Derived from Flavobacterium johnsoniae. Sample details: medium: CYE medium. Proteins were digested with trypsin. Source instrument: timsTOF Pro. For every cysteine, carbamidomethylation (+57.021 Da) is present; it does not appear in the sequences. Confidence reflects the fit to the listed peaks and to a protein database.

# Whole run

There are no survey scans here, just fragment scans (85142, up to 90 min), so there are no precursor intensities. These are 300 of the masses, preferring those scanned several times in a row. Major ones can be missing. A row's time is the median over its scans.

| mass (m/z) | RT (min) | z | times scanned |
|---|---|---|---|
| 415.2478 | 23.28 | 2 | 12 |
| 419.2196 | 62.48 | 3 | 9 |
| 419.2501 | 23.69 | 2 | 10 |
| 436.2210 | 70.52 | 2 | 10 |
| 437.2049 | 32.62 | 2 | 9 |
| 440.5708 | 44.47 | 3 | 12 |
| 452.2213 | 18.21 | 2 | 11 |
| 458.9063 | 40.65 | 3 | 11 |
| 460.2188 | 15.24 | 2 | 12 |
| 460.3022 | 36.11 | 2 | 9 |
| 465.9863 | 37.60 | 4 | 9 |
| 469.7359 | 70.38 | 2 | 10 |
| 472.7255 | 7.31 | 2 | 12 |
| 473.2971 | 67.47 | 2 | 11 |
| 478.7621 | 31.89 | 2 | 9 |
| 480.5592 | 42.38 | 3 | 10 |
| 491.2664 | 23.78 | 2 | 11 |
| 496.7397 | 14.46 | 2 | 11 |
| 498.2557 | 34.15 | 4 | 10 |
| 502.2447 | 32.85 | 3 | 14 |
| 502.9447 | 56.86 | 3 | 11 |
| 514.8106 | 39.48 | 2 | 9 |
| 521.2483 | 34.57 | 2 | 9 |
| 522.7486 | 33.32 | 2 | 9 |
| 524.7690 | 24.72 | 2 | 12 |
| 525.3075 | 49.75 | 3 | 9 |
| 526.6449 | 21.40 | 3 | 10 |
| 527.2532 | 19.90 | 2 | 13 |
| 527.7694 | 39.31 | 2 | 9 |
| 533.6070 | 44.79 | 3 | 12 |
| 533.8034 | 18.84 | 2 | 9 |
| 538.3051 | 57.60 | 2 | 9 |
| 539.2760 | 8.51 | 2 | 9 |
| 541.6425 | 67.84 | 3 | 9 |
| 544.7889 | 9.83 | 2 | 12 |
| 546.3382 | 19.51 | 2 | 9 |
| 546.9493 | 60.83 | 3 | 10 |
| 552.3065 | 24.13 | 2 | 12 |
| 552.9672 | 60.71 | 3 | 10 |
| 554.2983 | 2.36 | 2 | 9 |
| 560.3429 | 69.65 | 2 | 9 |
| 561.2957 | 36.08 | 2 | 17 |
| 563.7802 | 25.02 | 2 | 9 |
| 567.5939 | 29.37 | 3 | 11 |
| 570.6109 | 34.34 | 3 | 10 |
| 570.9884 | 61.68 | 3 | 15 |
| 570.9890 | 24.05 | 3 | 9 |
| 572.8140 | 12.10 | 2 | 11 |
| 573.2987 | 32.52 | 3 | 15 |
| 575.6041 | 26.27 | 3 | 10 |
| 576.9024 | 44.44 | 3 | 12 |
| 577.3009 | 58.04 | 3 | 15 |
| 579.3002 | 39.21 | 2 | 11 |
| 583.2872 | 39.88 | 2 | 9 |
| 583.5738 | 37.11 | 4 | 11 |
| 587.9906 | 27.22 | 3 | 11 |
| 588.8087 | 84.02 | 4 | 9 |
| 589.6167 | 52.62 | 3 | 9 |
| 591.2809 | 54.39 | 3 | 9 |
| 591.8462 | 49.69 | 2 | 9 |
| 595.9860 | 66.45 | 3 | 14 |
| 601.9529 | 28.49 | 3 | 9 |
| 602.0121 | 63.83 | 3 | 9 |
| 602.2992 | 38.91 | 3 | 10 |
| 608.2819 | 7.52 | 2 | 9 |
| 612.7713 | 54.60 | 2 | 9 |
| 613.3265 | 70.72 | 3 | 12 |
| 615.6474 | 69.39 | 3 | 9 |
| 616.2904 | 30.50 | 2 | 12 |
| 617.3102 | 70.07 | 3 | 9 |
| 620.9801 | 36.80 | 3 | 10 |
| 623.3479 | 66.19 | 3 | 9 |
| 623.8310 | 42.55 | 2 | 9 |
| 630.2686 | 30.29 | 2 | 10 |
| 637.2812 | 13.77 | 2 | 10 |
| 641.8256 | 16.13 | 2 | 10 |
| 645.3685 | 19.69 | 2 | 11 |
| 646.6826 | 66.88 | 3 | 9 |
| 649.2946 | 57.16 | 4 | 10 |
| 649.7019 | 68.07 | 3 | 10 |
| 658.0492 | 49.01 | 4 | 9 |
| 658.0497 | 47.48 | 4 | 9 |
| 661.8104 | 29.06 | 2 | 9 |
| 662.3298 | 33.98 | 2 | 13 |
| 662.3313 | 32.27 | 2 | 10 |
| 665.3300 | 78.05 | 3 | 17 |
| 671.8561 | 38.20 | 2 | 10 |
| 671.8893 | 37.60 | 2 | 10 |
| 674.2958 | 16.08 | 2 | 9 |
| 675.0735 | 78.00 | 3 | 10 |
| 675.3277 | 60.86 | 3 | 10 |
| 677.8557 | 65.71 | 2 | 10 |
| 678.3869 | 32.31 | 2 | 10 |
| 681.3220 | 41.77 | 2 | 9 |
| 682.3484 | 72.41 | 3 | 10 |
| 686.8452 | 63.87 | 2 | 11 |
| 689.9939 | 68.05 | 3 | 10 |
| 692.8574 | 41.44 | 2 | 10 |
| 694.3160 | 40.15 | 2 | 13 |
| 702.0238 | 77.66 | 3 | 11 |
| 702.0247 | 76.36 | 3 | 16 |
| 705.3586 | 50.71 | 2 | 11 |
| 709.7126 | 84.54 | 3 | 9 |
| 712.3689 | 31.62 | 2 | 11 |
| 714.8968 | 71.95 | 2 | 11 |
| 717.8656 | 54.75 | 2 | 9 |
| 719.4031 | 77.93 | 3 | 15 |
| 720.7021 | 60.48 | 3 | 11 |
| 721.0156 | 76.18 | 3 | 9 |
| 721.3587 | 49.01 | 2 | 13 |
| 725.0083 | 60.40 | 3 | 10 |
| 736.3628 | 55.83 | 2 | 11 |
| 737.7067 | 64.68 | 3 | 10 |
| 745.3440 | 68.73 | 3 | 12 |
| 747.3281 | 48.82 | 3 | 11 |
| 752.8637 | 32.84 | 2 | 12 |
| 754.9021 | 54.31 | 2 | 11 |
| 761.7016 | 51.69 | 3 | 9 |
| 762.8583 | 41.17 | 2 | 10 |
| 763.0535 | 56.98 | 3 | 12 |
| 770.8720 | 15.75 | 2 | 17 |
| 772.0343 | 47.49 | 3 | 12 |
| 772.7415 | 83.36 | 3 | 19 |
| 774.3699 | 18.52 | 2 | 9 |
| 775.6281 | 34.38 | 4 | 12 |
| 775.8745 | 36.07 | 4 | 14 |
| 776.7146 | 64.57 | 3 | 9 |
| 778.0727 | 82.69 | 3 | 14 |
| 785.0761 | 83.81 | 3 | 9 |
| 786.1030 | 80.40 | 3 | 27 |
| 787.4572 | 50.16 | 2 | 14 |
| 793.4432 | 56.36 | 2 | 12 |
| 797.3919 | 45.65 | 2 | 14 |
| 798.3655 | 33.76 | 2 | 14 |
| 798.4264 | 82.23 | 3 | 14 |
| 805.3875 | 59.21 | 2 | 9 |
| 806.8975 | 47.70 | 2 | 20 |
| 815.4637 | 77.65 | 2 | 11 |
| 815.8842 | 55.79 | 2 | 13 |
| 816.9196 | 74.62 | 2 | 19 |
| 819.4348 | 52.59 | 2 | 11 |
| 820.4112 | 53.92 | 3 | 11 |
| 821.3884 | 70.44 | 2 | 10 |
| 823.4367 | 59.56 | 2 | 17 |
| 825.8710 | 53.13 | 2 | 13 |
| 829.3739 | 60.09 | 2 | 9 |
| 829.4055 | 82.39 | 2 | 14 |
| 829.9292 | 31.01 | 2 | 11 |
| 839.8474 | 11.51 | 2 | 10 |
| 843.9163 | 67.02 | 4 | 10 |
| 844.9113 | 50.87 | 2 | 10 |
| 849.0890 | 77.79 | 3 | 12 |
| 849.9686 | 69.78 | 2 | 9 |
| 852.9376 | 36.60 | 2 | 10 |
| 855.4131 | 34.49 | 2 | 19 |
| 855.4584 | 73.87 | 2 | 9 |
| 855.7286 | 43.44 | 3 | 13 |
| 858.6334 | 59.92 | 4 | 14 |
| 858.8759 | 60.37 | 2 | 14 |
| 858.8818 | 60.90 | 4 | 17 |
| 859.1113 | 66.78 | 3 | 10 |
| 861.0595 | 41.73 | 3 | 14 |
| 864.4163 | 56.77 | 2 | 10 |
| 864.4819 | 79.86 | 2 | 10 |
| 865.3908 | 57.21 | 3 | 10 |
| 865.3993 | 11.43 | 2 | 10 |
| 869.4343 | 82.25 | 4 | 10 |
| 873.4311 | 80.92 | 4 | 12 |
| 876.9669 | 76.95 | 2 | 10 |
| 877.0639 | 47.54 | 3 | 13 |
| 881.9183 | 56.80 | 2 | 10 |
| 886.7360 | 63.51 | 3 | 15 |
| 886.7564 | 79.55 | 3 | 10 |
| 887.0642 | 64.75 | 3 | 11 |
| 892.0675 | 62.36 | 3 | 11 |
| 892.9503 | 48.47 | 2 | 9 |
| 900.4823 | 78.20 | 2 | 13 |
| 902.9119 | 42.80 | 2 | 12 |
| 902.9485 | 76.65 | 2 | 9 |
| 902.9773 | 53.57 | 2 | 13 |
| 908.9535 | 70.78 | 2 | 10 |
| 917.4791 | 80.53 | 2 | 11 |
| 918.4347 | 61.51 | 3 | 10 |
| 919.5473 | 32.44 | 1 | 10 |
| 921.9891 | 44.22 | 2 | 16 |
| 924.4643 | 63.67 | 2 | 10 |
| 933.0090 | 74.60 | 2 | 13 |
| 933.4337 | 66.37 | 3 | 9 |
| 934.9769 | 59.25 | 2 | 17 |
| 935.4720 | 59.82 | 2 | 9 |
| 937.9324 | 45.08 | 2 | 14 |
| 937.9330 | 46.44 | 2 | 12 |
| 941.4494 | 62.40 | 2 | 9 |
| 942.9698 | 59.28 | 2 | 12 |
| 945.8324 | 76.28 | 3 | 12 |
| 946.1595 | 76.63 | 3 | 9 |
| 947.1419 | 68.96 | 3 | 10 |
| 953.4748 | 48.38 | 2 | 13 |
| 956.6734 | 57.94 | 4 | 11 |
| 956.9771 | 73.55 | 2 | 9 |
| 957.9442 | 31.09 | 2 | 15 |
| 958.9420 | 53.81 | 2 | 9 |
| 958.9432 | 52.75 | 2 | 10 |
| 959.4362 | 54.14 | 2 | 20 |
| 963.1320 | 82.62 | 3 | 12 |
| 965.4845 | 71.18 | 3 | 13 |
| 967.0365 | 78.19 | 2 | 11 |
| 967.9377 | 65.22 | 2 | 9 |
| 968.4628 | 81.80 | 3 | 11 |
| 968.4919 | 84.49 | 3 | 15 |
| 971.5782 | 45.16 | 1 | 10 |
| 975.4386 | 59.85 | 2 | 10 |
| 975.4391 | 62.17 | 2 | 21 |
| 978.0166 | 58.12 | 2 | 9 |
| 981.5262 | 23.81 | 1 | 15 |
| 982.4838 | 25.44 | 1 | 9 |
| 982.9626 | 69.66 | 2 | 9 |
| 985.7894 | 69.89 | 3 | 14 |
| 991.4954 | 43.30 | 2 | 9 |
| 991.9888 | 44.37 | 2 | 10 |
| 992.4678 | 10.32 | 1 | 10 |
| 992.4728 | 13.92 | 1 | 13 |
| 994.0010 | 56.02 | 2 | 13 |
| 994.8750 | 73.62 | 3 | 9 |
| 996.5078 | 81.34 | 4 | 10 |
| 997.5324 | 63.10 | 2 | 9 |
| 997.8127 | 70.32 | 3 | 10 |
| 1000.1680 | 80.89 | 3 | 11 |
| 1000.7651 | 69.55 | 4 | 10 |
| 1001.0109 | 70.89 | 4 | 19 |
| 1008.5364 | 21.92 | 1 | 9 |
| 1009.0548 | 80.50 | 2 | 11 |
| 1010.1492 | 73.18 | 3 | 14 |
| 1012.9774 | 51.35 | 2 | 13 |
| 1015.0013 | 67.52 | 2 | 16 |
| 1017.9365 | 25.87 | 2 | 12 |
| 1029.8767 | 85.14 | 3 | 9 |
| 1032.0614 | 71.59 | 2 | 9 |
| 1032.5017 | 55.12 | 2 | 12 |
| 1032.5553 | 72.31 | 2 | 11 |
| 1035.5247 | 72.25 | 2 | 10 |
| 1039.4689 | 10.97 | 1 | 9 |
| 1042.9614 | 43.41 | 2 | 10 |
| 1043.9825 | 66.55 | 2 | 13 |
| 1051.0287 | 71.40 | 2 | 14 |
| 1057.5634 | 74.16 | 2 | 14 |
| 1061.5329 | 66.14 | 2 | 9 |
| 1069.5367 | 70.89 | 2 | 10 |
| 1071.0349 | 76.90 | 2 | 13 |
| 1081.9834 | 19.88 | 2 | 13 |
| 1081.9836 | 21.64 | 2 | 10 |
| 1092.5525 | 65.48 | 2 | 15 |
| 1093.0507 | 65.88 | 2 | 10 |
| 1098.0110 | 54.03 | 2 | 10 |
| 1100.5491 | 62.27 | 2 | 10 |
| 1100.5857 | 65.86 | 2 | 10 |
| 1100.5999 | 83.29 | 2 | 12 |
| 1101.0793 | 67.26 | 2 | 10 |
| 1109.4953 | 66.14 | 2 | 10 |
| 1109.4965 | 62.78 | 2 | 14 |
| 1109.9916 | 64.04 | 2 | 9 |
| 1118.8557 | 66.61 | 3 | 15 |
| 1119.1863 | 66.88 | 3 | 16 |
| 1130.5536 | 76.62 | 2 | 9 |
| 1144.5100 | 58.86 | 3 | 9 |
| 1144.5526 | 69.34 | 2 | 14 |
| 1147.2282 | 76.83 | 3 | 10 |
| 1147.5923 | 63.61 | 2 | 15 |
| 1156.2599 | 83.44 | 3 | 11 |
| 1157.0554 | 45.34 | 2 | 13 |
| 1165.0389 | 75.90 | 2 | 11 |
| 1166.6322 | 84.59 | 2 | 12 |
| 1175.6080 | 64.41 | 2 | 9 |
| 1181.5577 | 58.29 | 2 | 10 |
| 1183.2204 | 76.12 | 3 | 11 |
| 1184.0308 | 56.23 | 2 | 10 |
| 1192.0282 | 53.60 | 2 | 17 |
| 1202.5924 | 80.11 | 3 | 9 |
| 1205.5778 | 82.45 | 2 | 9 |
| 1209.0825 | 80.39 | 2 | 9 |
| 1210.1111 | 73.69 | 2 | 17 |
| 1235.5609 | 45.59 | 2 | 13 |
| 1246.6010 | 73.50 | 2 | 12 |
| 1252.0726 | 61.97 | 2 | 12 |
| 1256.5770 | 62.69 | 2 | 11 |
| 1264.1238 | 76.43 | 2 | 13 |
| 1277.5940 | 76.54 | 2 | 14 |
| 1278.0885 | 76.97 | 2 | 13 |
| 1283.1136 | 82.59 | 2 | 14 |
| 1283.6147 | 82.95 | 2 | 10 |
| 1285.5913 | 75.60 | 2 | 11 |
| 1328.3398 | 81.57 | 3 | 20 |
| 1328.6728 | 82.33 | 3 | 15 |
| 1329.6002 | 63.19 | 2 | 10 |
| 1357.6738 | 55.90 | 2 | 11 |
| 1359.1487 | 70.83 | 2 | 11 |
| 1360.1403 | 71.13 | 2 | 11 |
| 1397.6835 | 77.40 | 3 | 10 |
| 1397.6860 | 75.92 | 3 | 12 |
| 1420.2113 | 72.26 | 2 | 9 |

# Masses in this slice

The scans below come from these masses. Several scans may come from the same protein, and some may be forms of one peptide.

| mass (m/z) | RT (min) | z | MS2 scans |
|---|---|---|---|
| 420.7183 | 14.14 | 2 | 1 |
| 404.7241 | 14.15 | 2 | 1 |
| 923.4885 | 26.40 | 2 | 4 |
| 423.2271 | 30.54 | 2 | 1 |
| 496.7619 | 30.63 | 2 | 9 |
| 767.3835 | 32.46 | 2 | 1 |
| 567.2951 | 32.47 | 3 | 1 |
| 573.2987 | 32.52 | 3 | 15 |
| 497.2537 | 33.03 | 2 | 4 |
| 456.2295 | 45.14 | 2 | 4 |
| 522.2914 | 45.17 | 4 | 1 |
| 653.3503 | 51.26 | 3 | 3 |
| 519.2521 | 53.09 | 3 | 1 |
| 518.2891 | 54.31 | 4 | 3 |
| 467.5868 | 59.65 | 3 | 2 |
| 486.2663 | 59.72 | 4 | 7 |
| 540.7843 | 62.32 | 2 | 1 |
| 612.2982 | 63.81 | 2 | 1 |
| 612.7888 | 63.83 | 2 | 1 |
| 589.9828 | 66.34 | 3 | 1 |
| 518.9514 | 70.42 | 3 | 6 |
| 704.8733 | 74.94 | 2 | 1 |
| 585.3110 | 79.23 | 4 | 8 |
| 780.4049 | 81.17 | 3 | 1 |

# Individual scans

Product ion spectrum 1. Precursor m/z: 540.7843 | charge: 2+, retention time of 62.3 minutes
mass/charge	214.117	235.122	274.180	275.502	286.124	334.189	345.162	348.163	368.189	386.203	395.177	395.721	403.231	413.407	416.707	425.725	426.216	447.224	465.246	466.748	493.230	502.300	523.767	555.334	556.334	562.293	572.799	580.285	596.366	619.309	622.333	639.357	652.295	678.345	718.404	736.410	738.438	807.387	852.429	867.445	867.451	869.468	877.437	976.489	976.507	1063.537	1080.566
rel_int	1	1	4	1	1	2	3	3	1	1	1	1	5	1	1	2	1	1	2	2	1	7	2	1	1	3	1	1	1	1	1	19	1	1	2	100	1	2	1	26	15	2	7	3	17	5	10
Putative peptide: NVMPHVEVR, probability 99%
Fragment ions: {"b2": 214.117, "PH internal": 235.122, "PHV internal": 334.189, "b3": 345.162, "y3-NH3": 386.203, "y3": 403.231, "HVEV internal": 465.246, "y4": 502.300, "y5-NH3": 622.333, "y5": 639.357, "b6": 678.345, "y6-H2O": 718.404, "y6": 736.410, "b7": 807.387, "y7": 867.451, "prec": 1080.566}

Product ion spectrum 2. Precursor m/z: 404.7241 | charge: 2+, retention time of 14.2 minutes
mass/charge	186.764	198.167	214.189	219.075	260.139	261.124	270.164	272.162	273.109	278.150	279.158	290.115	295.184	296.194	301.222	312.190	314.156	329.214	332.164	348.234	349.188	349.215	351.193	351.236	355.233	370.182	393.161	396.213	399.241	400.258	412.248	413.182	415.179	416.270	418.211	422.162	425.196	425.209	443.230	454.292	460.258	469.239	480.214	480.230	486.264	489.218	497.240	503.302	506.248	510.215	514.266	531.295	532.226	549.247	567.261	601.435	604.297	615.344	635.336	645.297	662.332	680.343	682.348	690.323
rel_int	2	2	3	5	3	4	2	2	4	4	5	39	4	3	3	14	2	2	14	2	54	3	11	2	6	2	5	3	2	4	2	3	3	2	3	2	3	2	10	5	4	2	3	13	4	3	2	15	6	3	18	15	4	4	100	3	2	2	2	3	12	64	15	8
Putative peptide: KISMAMK, probability 99%
Fragment ions: {"a2": 214.189, "y2-H2O": 260.139, "y2-NH3": 261.124, "y2": 278.150, "SMA internal": 290.115, "a3": 301.222, "b3-NH3": 312.190, "b3": 329.214, "y3-NH3": 332.164, "y3": 349.188, "prec-NH3++": 396.213, "b4-NH3": 443.230, "b4": 460.258, "y4": 480.230, "a5": 503.302, "b5-NH3": 514.266, "b5": 531.295, "y5-H2O": 549.247, "y5": 567.261, "b6-NH3": 645.297, "b6": 662.332, "y6": 680.343}

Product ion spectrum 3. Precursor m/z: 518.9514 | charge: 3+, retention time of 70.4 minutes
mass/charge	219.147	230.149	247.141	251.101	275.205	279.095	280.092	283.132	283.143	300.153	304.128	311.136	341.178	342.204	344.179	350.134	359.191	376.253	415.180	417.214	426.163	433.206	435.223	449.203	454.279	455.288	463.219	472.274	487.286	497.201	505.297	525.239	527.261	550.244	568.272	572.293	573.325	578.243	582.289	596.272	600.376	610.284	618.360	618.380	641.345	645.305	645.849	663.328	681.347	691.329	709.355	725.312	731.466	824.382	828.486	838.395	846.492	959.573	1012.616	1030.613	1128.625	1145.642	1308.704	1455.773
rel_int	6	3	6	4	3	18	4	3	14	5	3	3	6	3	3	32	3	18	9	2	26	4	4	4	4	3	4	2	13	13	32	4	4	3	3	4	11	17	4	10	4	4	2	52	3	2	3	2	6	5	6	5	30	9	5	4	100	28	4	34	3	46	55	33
Putative peptide: VFYDAIDIIETKK, probability 99%
Fragment ions: {"a2": 219.147, "TK internal": 230.149, "b2": 247.141, "YD-CO internal": 251.101, "y2": 275.205, "YD internal": 279.095, "DAI internal": 300.153, "IDI internal": 342.204, "IET internal": 344.179, "YDA internal": 350.134, "ETK internal": 359.191, "y3": 376.253, "DAID internal": 415.180, "FYD internal": 426.163, "IDII internal": 455.288, "YDAI internal": 463.219, "IETK internal": 472.274, "y4-H2O": 487.286, "FYDA internal": 497.201, "y4": 505.297, "b4": 525.239, "a5": 568.272, "y10++": 573.325, "b5": 596.272, "y5-H2O": 600.376, "y5": 618.380, "y11-H2O++": 645.849, "b6": 709.355, "y6": 731.466, "b7": 824.382, "y7-H2O": 828.486, "y7": 846.492, "y8": 959.573, "y9": 1030.613, "y10-NH3": 1128.625, "y10": 1145.642, "y11": 1308.704, "y12": 1455.773}

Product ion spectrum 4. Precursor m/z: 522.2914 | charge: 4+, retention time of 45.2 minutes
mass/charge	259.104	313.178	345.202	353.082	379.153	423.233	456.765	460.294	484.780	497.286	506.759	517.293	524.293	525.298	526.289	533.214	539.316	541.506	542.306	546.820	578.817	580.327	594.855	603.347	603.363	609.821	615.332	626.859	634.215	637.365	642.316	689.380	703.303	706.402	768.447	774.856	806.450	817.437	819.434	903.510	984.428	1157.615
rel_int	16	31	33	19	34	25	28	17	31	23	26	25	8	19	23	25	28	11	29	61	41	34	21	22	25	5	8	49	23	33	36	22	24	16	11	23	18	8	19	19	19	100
Putative peptide: RVGGATFQIPM[+15.9949]QIRPDRK, probability 90%
Fragment ions: {"y7++": 456.765, "y4-H2O": 497.286, "b6-H2O": 524.293, "b6": 542.306, "y9-CH4SO++": 546.820, "y9++": 578.817, "b7": 689.380, "b8": 817.437}

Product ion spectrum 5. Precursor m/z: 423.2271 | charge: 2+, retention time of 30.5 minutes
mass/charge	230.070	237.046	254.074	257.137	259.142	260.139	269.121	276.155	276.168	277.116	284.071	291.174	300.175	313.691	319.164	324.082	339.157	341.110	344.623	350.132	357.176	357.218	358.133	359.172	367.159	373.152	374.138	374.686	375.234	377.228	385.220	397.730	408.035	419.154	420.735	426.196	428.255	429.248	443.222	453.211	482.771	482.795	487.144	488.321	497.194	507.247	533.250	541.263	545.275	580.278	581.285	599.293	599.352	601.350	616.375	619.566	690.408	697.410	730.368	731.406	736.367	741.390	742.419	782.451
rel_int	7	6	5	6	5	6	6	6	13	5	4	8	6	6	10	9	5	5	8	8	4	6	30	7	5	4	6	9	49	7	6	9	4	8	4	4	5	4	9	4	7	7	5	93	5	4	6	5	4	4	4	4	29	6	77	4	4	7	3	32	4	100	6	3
Putative peptide: NDQLVTR, probability 99%
Fragment ions: {"y2-NH3": 259.142, "y2": 276.168, "y5-NH3++": 300.175, "b3-NH3": 341.110, "DQL internal": 357.176, "y3-H2O": 357.218, "b3": 358.133, "y3": 375.234, "b4-H2O": 453.211, "y4": 488.321, "y5-NH3": 599.352, "y5": 616.375, "y6": 731.406}

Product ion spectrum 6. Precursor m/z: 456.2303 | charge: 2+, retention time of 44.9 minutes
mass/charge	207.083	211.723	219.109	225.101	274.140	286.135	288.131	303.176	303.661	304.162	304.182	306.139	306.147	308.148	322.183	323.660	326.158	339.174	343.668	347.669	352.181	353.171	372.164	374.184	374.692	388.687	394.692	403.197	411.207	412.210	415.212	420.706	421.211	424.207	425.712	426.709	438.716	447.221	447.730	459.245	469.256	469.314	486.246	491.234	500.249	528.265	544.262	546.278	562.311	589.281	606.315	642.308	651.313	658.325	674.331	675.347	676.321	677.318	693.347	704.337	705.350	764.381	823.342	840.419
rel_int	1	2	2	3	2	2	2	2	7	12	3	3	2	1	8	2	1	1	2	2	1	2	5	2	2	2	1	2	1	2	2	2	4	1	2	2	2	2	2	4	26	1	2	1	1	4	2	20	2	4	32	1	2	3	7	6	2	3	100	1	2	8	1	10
Putative peptide: AFSHFRF, probability 99%
Fragment ions: {"b2": 219.109, "SH internal": 225.101, "b3-H2O": 288.131, "y4++": 303.661, "b3": 306.147, "y2": 322.183, "FSH internal": 372.164, "y6++": 420.706, "prec-H2O++": 447.221, "y3": 469.256, "SHFR internal": 528.265, "y4-NH3": 589.281, "y4": 606.315, "y5-H2O": 675.347, "y5-NH3": 676.321, "y5": 693.347, "y6": 840.419}

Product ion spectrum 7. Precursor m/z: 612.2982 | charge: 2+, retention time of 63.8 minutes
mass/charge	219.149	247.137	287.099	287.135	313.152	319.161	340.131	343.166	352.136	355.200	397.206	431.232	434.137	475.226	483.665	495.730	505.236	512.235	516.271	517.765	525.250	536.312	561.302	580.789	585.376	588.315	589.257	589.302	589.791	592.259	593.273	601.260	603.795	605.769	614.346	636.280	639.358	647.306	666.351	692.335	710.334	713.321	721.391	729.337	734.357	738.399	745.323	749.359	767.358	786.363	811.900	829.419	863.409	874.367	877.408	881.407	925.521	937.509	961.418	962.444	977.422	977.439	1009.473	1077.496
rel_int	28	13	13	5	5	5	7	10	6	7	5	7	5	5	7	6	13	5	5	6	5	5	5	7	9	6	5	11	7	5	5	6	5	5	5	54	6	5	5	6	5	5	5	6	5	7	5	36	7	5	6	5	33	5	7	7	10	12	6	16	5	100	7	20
Putative peptide: FVNNLMWDGK, probability 99%
Fragment ions: {"a2": 219.149, "y3": 319.161, "b4": 475.226, "y4": 505.236, "b5": 588.315, "prec-NH3++": 603.795, "y5": 636.280, "y6": 749.359, "y7": 863.409, "y8": 977.439, "b9": 1077.496}

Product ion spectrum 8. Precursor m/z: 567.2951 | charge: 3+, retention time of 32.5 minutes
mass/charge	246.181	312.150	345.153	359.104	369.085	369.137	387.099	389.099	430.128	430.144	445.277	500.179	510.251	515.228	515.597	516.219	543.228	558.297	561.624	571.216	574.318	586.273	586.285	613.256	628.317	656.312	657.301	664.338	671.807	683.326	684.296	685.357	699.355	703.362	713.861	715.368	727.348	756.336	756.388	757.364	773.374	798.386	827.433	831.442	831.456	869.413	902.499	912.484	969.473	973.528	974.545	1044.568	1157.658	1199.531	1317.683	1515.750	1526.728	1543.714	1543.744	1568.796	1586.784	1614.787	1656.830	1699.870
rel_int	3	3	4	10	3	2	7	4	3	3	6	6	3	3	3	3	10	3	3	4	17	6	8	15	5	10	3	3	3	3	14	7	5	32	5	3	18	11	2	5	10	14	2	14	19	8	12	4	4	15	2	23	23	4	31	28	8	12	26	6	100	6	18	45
Putative peptide: LAS[-18.0106]ECLAAAKEEGAAVK, probability 55%; else LASE[-18.0106]CLAAAKEEGAAVK, probability 35%
The site of the modification is ambiguous.
Fragment ions, taking the likeliest candidate: {"y2": 246.181, "S[-18.0106]EC internal": 359.104, "y5": 445.277, "a5": 515.228, "b5": 543.228, "prec-NH3+++": 561.624, "y6": 574.318, "b6": 656.312, "b14-H2O++": 683.326, "y7-H2O": 685.357, "a7": 699.355, "y7": 703.362, "b7": 727.348, "b8": 798.386, "y8": 831.456, "b9": 869.413, "y9": 902.499, "y10": 973.528, "y11": 1044.568, "y12": 1157.658, "y13": 1317.683, "y15": 1515.750, "y16": 1586.784, "prec": 1699.870}

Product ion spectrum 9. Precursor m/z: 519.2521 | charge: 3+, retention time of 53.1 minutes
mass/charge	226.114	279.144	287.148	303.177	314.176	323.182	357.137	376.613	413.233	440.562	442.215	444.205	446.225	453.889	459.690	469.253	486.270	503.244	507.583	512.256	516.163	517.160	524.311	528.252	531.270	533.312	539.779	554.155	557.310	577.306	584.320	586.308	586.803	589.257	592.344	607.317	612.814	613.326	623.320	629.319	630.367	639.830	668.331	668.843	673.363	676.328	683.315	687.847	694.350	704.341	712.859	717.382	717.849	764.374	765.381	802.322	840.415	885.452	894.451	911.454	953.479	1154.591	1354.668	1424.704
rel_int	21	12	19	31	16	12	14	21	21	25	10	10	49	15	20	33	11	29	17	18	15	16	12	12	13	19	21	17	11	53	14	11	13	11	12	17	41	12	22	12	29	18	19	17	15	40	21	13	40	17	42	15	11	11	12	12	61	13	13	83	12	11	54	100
Putative peptide: MAEANKAFSHFRF, probability 98%
Fragment ions: {"y3": 469.253, "y9++": 577.306, "y10++": 612.814, "y11-H2O++": 668.331, "y5-NH3": 676.328, "y12-NH3++": 704.341, "y12++": 712.859, "y6": 840.415, "y7": 911.454, "y12": 1424.704}

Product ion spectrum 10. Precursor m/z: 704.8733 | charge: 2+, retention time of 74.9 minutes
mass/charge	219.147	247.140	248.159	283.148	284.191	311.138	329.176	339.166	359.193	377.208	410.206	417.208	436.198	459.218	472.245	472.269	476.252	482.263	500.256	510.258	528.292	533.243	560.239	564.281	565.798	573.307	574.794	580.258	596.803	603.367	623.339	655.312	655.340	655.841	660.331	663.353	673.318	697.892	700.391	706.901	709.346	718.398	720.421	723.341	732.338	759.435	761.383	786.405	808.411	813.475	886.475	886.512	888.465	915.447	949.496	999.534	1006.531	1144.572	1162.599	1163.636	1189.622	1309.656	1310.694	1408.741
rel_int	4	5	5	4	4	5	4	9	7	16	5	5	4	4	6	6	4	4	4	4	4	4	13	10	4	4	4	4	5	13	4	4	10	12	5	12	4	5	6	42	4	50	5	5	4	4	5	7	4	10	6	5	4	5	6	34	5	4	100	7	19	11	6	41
Putative peptide: unassigned

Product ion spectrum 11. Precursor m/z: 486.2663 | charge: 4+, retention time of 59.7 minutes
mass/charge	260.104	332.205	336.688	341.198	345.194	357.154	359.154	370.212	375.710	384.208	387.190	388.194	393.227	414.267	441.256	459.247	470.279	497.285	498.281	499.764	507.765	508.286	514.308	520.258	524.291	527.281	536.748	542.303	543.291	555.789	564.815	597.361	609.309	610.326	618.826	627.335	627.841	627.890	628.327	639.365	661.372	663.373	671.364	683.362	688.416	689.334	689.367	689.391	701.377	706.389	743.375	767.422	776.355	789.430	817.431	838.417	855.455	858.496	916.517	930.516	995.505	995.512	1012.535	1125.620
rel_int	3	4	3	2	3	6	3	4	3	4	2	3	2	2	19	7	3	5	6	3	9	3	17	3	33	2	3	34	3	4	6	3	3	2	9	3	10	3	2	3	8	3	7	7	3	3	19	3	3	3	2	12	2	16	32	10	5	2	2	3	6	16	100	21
Against scan 4, the neutral mass is about 144.10 Da lighter. The peaks in common include that scan's b6, b7 and b8.
Putative peptide: RVGGATFQIPMQIRPDR, probability 90%
Fragment ions: {"MQ internal": 260.104, "b7++": 345.194, "y6-NH3++": 384.208, "b5": 441.256, "a6": 514.308, "b6-H2O": 524.291, "b6": 542.303, "y10-NH3++": 618.826, "y10++": 627.335, "y5-NH3": 639.365, "b7-H2O": 671.364, "b7": 689.367, "y6-NH3": 767.422, "b8": 817.431, "b9": 930.516, "y8-NH3": 995.512, "y8": 1012.535, "y9": 1125.620}

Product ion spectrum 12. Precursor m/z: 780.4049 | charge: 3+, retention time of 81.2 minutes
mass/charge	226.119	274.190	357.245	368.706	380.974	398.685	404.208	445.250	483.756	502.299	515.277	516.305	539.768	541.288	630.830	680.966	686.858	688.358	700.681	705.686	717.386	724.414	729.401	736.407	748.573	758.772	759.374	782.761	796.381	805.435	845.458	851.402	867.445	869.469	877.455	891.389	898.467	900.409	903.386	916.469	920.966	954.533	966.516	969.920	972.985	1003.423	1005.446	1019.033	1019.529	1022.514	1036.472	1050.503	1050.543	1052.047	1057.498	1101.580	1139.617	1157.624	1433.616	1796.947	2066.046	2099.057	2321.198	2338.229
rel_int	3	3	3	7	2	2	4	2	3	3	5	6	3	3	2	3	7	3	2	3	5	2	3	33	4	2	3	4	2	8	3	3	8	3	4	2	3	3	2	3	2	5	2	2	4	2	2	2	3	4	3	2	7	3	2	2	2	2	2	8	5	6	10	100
Compared with scan 1, this peptide measures about 1258.64 Da heavier. Shared peaks include scan 1's y4, y6 and y7. Moved by the same mass: that scan's b7 to 2066.046 (b18 here).
Putative peptide: TSLEIWKDALTN[+0.9840]VMPHVEVR, probability 85%
Fragment ions: {"y2": 274.190, "y6++": 368.706, "y8++": 483.756, "y4": 502.299, "y6": 736.407, "y14++": 805.435, "y7": 867.445, "y15++": 898.467, "y8": 966.516, "y17++": 1019.529, "b10-H2O": 1139.617, "b10": 1157.624, "b18": 2066.046}

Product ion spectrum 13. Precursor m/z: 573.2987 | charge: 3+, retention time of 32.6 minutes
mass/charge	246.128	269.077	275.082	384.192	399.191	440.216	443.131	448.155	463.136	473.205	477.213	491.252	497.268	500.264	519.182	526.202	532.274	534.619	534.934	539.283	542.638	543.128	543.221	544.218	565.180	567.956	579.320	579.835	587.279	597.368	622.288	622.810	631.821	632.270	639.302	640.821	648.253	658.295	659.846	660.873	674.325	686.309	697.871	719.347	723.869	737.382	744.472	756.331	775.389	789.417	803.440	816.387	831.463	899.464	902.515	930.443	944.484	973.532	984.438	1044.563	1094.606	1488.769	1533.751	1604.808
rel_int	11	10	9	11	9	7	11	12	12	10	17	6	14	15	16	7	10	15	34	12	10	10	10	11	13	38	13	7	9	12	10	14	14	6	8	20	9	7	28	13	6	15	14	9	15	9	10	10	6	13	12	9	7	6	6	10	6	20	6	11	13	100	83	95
Putative peptide: LASECLAAAKEEGAAVK, probability 99%
Fragment ions: {"b5-H2O": 543.221, "y12++": 579.320, "b6": 674.325, "y14++": 723.869, "b8": 816.387, "y8": 831.463, "y10": 973.532, "y11": 1044.563, "y15": 1533.751, "y16": 1604.808}

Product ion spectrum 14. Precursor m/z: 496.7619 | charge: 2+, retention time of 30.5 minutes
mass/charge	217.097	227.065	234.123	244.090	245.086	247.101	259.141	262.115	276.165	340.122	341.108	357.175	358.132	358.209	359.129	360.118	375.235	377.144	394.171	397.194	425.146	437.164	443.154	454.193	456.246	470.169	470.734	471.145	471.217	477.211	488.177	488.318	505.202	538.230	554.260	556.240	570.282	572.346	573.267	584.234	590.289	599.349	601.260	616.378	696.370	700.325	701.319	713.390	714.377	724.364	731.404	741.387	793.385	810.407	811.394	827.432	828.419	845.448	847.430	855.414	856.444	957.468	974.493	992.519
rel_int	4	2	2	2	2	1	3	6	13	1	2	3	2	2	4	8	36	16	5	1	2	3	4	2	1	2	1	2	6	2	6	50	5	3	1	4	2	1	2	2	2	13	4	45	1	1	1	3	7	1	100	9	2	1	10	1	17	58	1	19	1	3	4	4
Against scan 5, the neutral mass is about 147.07 Da heavier. Shared peaks include scan 5's y2, y3, y4, y5 and y6. Moved by the same mass: that scan's b3 to 505.202 (b4 here).
Putative peptide: FNDQLVTR, probability 99%
Fragment ions: {"a2": 234.123, "DQ internal": 244.090, "y2-NH3": 259.141, "b2": 262.115, "y2": 276.165, "DQL internal": 357.175, "NDQ internal": 358.132, "y3-NH3": 358.209, "b3-NH3": 360.118, "y3": 375.235, "b3": 377.144, "DQLV internal": 456.246, "NDQL internal": 471.217, "a4": 477.211, "b4-NH3": 488.177, "y4": 488.318, "b4": 505.202, "y5-NH3": 599.349, "b5-NH3": 601.260, "y5": 616.378, "b6-NH3": 700.325, "y6-H2O": 713.390, "y6-NH3": 714.377, "y6": 731.404, "y7-H2O": 827.432, "y7-NH3": 828.419, "y7": 845.448, "prec": 992.519}

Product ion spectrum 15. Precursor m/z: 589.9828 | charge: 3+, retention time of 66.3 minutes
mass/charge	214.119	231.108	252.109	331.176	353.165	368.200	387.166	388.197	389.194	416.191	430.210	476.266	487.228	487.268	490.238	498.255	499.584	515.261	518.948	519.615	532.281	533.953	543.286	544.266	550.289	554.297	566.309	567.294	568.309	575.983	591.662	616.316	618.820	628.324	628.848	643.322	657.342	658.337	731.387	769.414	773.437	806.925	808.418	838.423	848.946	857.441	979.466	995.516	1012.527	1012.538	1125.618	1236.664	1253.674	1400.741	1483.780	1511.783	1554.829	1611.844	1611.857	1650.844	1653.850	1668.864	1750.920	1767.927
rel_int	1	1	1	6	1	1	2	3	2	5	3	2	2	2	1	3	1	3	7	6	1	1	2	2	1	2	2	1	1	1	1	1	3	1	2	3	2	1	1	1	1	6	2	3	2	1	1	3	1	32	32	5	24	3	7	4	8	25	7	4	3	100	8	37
Compared with scan 11, the neutral mass is about 174.11 Da lighter. Recurring here: that scan's y8 and y9. Moved by the same mass: that scan's b6 to 368.200 (b5 here), b7 to 515.261 (b6 here), b8 to 643.322 (b7 here).
Putative peptide: VGGAT[-18.0106]FQIPMQIRPDR, probability 90%
Fragment ions: {"b3": 214.119, "b5": 368.200, "AT[-18.0106]FQ internal": 430.210, "a6": 487.268, "y8-NH3++": 498.255, "b6": 515.261, "y13+++": 518.948, "y10-NH3++": 618.820, "b7": 643.322, "b14-NH3++": 731.387, "y13-NH3++": 769.414, "y8-NH3": 995.516, "y8": 1012.538, "y9": 1125.618, "y10-NH3": 1236.664, "y10": 1253.674, "y11": 1400.741, "y12": 1483.780, "y13": 1554.829, "y14": 1611.844, "y15-H2O": 1650.844, "y15": 1668.864, "prec": 1767.927}

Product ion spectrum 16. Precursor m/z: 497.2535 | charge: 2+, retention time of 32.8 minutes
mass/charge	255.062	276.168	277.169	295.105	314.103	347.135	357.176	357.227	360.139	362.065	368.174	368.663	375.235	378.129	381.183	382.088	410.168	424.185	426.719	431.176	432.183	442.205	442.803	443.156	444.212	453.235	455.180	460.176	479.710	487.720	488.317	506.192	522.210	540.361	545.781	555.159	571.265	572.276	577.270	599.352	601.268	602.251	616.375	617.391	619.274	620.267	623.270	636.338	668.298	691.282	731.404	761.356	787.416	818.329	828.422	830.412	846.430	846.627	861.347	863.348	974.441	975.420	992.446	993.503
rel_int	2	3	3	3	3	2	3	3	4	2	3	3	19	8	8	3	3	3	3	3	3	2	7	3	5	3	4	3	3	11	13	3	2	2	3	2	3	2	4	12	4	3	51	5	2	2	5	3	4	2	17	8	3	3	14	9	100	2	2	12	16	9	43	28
Compared with scan 14, the neutral mass is about 0.98 Da heavier. Recurring here: that scan's y2, y3, y4, y5 and y6. Moved by the same mass: that scan's b3 to 378.129, b4 to 506.192, y7 to 846.430.
Putative peptide: FN[+0.9840]DQLVTR, probability 99%
Fragment ions: {"y2": 276.168, "DQL internal": 357.176, "y3-H2O": 357.227, "y3": 375.235, "b3": 378.129, "y4": 488.317, "b4": 506.192, "y5-NH3": 599.352, "b5-H2O": 601.268, "b5-NH3": 602.251, "y5": 616.375, "b5": 619.274, "y6": 731.404, "y7-H2O": 828.422, "y7": 846.430, "prec": 993.503}

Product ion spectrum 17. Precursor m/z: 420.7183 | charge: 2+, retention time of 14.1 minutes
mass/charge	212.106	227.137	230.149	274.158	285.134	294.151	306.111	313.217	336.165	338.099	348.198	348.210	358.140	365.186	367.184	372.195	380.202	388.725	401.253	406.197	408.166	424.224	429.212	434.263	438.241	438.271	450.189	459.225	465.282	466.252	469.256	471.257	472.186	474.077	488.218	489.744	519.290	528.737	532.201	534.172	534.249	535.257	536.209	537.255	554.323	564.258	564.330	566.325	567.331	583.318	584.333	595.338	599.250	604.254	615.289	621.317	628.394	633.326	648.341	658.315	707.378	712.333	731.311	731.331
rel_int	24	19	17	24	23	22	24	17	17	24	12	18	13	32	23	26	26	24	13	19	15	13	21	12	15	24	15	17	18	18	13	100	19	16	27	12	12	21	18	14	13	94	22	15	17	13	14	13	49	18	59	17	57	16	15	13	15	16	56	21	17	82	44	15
Putative peptide: KISM[+15.9949]AM[+15.9949]K, probability 90%
Fragment ions: {"y2-CH4SO": 230.149, "y2": 294.151, "y3": 365.186, "b4-NH3": 459.225, "y5-CH4SO": 535.257, "y5": 599.250, "y6-CH4SO": 648.341, "y6": 712.333}

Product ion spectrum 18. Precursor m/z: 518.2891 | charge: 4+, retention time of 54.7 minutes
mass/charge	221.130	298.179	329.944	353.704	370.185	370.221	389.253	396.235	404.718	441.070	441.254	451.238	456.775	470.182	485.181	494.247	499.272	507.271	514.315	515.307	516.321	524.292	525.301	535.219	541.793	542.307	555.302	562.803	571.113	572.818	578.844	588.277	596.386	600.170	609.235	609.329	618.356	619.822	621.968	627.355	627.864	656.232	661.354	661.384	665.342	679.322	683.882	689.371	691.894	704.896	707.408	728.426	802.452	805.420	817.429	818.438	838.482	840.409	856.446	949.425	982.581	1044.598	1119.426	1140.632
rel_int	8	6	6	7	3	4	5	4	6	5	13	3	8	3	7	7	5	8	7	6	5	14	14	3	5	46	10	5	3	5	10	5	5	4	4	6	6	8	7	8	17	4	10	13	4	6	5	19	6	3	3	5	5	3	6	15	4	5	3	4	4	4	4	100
Relative to scan 4, the neutral mass is about 16.01 Da lighter. The peaks in common include that scan's b6, b7, b8 and y7++.
Putative peptide: RVGGATFQIPMQIRPDRK, probability 90%
Fragment ions: {"b5++": 221.130, "b4": 370.221, "b5": 441.254, "y7++": 456.775, "b6-H2O": 524.292, "b6": 542.307, "y10-H2O++": 618.356, "y10++": 627.355, "b7": 689.371, "b8": 817.429, "b15-NH3++": 818.438, "y9": 1140.632}

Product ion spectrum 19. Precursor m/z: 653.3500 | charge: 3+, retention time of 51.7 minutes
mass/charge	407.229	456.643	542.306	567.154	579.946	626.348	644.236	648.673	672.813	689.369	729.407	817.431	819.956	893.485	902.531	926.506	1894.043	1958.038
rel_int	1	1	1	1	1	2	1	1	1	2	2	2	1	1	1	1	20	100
Compared with scan 11, the neutral mass is about 15.99 Da heavier. The peaks in common include that scan's b6, b7 and b8.
Putative peptide: RVGGATFQIPM[+15.9949]QIRPDR, probability 60%
Fragment ions: {"b6": 542.306, "b7": 689.369, "b8": 817.431, "prec": 1958.038}

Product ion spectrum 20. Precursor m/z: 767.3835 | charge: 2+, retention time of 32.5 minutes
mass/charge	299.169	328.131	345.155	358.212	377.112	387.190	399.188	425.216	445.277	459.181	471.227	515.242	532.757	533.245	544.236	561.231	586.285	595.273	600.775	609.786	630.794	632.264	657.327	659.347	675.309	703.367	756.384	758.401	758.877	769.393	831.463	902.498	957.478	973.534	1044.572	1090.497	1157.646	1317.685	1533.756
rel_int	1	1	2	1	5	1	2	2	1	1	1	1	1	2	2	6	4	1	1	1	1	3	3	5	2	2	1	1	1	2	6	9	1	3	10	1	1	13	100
Relative to scan 13, the neutral mass is about 184.12 Da lighter. The peaks in common include scan 13's y8, y10 and y11. Shifted by that mass: scan 13's b8 to 632.264 (b6 here).
Putative peptide: SECLAAAKEEGAAVK, probability 99%
Fragment ions: {"GAAV internal": 299.169, "b3": 377.112, "KEE internal": 387.190, "y5": 445.277, "b5": 561.231, "b12-NH3++": 600.775, "b6": 632.264, "y13++": 659.347, "y7": 703.367, "prec-NH3++": 758.877, "y8": 831.463, "y9": 902.498, "y10": 973.534, "y11": 1044.572, "y12": 1157.646, "y13": 1317.685, "prec": 1533.756}

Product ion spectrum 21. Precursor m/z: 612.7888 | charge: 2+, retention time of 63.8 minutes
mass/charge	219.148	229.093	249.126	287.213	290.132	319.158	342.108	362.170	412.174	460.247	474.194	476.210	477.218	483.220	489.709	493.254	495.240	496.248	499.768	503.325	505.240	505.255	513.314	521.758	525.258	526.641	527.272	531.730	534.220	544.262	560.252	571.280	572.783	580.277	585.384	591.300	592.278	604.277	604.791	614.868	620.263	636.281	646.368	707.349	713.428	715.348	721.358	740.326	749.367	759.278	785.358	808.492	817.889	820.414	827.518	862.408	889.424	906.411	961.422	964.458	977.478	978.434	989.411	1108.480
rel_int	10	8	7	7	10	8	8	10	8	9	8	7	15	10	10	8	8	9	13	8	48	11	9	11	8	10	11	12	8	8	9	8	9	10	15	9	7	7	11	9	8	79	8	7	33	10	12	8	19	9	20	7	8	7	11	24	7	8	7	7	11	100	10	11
Against scan 7, this peptide measures about 0.98 Da heavier. The peaks in common include that scan's y3, y4, y5 and y6. Shifted by that mass: that scan's b4 to 476.210, y8 to 978.434.
Putative peptide: FVN[+0.9840]NLMWDGK, probability 75%; else FVNN[+0.9840]LMWDGK, probability 20%
The site of the modification is ambiguous.
Fragment ions, taking the likeliest candidate: {"a2": 219.148, "y3": 319.158, "b3": 362.170, "b4": 476.210, "y4": 505.240, "b5-H2O": 571.280, "prec-NH3++": 604.277, "y5": 636.281, "y6": 749.367, "b7": 906.411, "y8-NH3": 961.422, "y8": 978.434}

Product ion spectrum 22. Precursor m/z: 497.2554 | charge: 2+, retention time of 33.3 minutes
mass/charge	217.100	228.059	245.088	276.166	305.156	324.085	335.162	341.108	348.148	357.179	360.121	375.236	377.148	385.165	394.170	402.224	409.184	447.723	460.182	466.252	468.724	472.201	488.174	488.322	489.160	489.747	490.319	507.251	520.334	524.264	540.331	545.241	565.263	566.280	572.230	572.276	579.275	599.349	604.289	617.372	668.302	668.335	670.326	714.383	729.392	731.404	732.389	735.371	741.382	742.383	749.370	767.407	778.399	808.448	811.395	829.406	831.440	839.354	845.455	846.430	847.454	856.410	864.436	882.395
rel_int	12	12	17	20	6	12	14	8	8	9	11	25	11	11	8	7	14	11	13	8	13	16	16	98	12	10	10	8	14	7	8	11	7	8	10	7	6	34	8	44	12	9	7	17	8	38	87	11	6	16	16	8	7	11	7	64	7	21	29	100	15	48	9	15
Same precursor as scan 16 and at about the same time. A modification may sit on another residue here, which would move the fragments between the two sites. Recurring here: that scan's y2, y3, y4 and y7.
Putative peptide: FNDQ[+0.9840]LVTR, probability 98%
Fragment ions: {"b2-NH3": 245.088, "y2": 276.166, "b3-NH3": 360.121, "y3": 375.236, "b3": 377.148, "NDQ[+0.9840]L internal": 472.201, "b4-H2O": 488.174, "y4": 488.322, "b4-NH3": 489.160, "y5-H2O": 599.349, "y5": 617.372, "y6-H2O": 714.383, "y6": 732.389, "y7-NH3": 829.406, "y7": 846.430}

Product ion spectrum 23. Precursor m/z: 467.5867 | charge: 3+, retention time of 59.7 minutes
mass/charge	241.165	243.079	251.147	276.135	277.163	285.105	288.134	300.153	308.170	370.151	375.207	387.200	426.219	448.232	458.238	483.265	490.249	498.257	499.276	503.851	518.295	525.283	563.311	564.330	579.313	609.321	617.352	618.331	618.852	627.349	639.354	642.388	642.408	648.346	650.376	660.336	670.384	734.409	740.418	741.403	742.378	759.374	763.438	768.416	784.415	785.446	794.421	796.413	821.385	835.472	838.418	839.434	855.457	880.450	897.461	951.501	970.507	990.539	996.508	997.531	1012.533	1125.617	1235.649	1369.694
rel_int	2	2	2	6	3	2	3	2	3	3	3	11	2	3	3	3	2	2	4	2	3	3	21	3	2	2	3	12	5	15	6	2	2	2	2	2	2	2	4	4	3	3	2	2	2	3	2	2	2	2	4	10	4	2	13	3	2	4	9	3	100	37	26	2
Relative to scan 11, the neutral mass is about 541.30 Da lighter. The peaks in common include that scan's y8, y9 and y10++. Moved by the same mass: scan 11's b8 to 276.135 (b2 here).
Putative peptide: FQIPMQIRPDR, probability 98%
Fragment ions: {"b2": 276.135, "y3": 387.200, "y7++": 458.238, "y8-NH3++": 498.257, "b8-NH3++": 499.276, "y4-H2O": 525.283, "y9++": 563.311, "y10-H2O++": 618.331, "y10++": 627.349, "y5-NH3": 639.354, "y7-H2O": 897.461, "b8-NH3": 997.531, "y8": 1012.533, "y9": 1125.617, "y10-H2O": 1235.649}

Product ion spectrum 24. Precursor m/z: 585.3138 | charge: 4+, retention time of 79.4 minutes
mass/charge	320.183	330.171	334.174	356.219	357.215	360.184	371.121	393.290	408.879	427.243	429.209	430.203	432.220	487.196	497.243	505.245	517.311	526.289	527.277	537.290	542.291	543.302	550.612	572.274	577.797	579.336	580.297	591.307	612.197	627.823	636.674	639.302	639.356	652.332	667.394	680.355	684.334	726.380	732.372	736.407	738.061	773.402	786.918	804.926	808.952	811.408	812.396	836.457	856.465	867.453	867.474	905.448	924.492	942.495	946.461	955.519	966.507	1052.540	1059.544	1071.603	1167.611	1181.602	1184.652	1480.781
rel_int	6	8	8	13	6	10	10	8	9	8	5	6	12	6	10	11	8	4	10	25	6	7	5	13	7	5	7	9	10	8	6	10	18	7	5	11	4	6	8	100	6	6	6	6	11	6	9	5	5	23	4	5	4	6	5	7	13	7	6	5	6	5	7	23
Compared with scan 12, this peptide measures about 0.97 Da lighter. Shared peaks include scan 12's y6, y7 and y8.
Putative peptide: TSLEIWKDALTNVMPHVEVR, probability 90%
Fragment ions: {"y5++": 320.183, "LEI internal": 356.219, "EIW internal": 429.209, "b5-H2O": 526.289, "y10++": 591.307, "y16+++": 636.674, "y5": 639.356, "y13-NH3++": 732.372, "y6": 736.407, "y14++": 804.926, "y7": 867.453, "y8": 966.507, "y10": 1181.602}

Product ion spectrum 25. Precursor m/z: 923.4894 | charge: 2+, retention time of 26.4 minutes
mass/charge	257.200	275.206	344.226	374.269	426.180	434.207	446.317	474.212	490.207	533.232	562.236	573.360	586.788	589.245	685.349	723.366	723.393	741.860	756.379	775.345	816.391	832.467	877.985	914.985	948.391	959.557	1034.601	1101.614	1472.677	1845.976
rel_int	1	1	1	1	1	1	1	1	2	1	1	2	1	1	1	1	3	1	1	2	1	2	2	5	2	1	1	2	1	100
Compared with scan 13, the neutral mass is about 128.09 Da heavier. Shared peaks include that scan's b8. Shifted by that mass: scan 13's y8 to 959.557 (y9 here), y10 to 1101.614 (y11 here).
Putative peptide: LASECLAAAKEEGAAVKK, probability 90%
Fragment ions: {"y2": 275.206, "y3": 374.269, "y6": 573.360, "y14++": 723.393, "b8": 816.391, "prec-NH3++": 914.985, "y9": 959.557, "y11": 1101.614, "b15": 1472.677}

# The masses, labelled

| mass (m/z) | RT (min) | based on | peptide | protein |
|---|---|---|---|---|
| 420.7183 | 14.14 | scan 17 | KISM[+15.9949]AM[+15.9949]K | rpsG |
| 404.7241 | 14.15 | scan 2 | KISMAMK | rpsG |
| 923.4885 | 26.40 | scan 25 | LASECLAAAKEEGAAVKK | rpsG |
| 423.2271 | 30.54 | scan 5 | NDQLVTR | rpsG |
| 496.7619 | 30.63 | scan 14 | FNDQLVTR | rpsG |
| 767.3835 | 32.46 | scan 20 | SECLAAAKEEGAAVK | rpsG |
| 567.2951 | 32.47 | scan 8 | LAS[-18.0106]ECLAAAKEEGAAVK (site uncertain) | rpsG |
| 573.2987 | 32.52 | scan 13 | LASECLAAAKEEGAAVK | rpsG |
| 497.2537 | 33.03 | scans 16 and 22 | FN[+0.9840]DQLVTR | rpsG |
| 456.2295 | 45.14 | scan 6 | AFSHFRF | rpsG |
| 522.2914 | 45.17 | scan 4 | RVGGATFQIPM[+15.9949]QIRPDRK | rpsG |
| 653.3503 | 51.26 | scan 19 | RVGGATFQIPM[+15.9949]QIRPDR (uncertain) | rpsG, if the peptide is right |
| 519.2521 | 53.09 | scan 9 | MAEANKAFSHFRF | rpsG |
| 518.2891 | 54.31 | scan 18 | RVGGATFQIPMQIRPDRK | rpsG |
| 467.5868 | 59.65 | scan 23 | FQIPMQIRPDR | rpsG |
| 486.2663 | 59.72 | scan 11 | RVGGATFQIPMQIRPDR | rpsG |
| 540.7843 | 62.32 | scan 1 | NVMPHVEVR | rpsG |
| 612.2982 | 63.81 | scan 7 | FVNNLMWDGK | rpsG |
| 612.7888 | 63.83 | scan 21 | FVN[+0.9840]NLMWDGK (site uncertain) | rpsG |
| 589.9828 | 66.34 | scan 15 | VGGAT[-18.0106]FQIPMQIRPDR | rpsG |
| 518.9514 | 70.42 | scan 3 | VFYDAIDIIETKK | rpsG |
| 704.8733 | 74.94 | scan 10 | no label | - |
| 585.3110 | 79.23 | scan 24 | TSLEIWKDALTNVMPHVEVR | rpsG |
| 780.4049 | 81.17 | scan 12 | TSLEIWKDALTN[+0.9840]VMPHVEVR | rpsG |

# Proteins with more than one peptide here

- Scans 1, 2, 3, 4, 5, 6, 7, 8, 9, 11, 12, 13, 14, 15, 16, 17, 18, 20, 21, 22, 23, 24 and 25: 16 peptides of Small ribosomal subunit protein uS7 (rpsG, A5FMY4). These scans cover residues 17-34, 41-53, 59-78, 81-104, 122-139 and 146-158 of its 158 residues. Scan 19 may belong here too.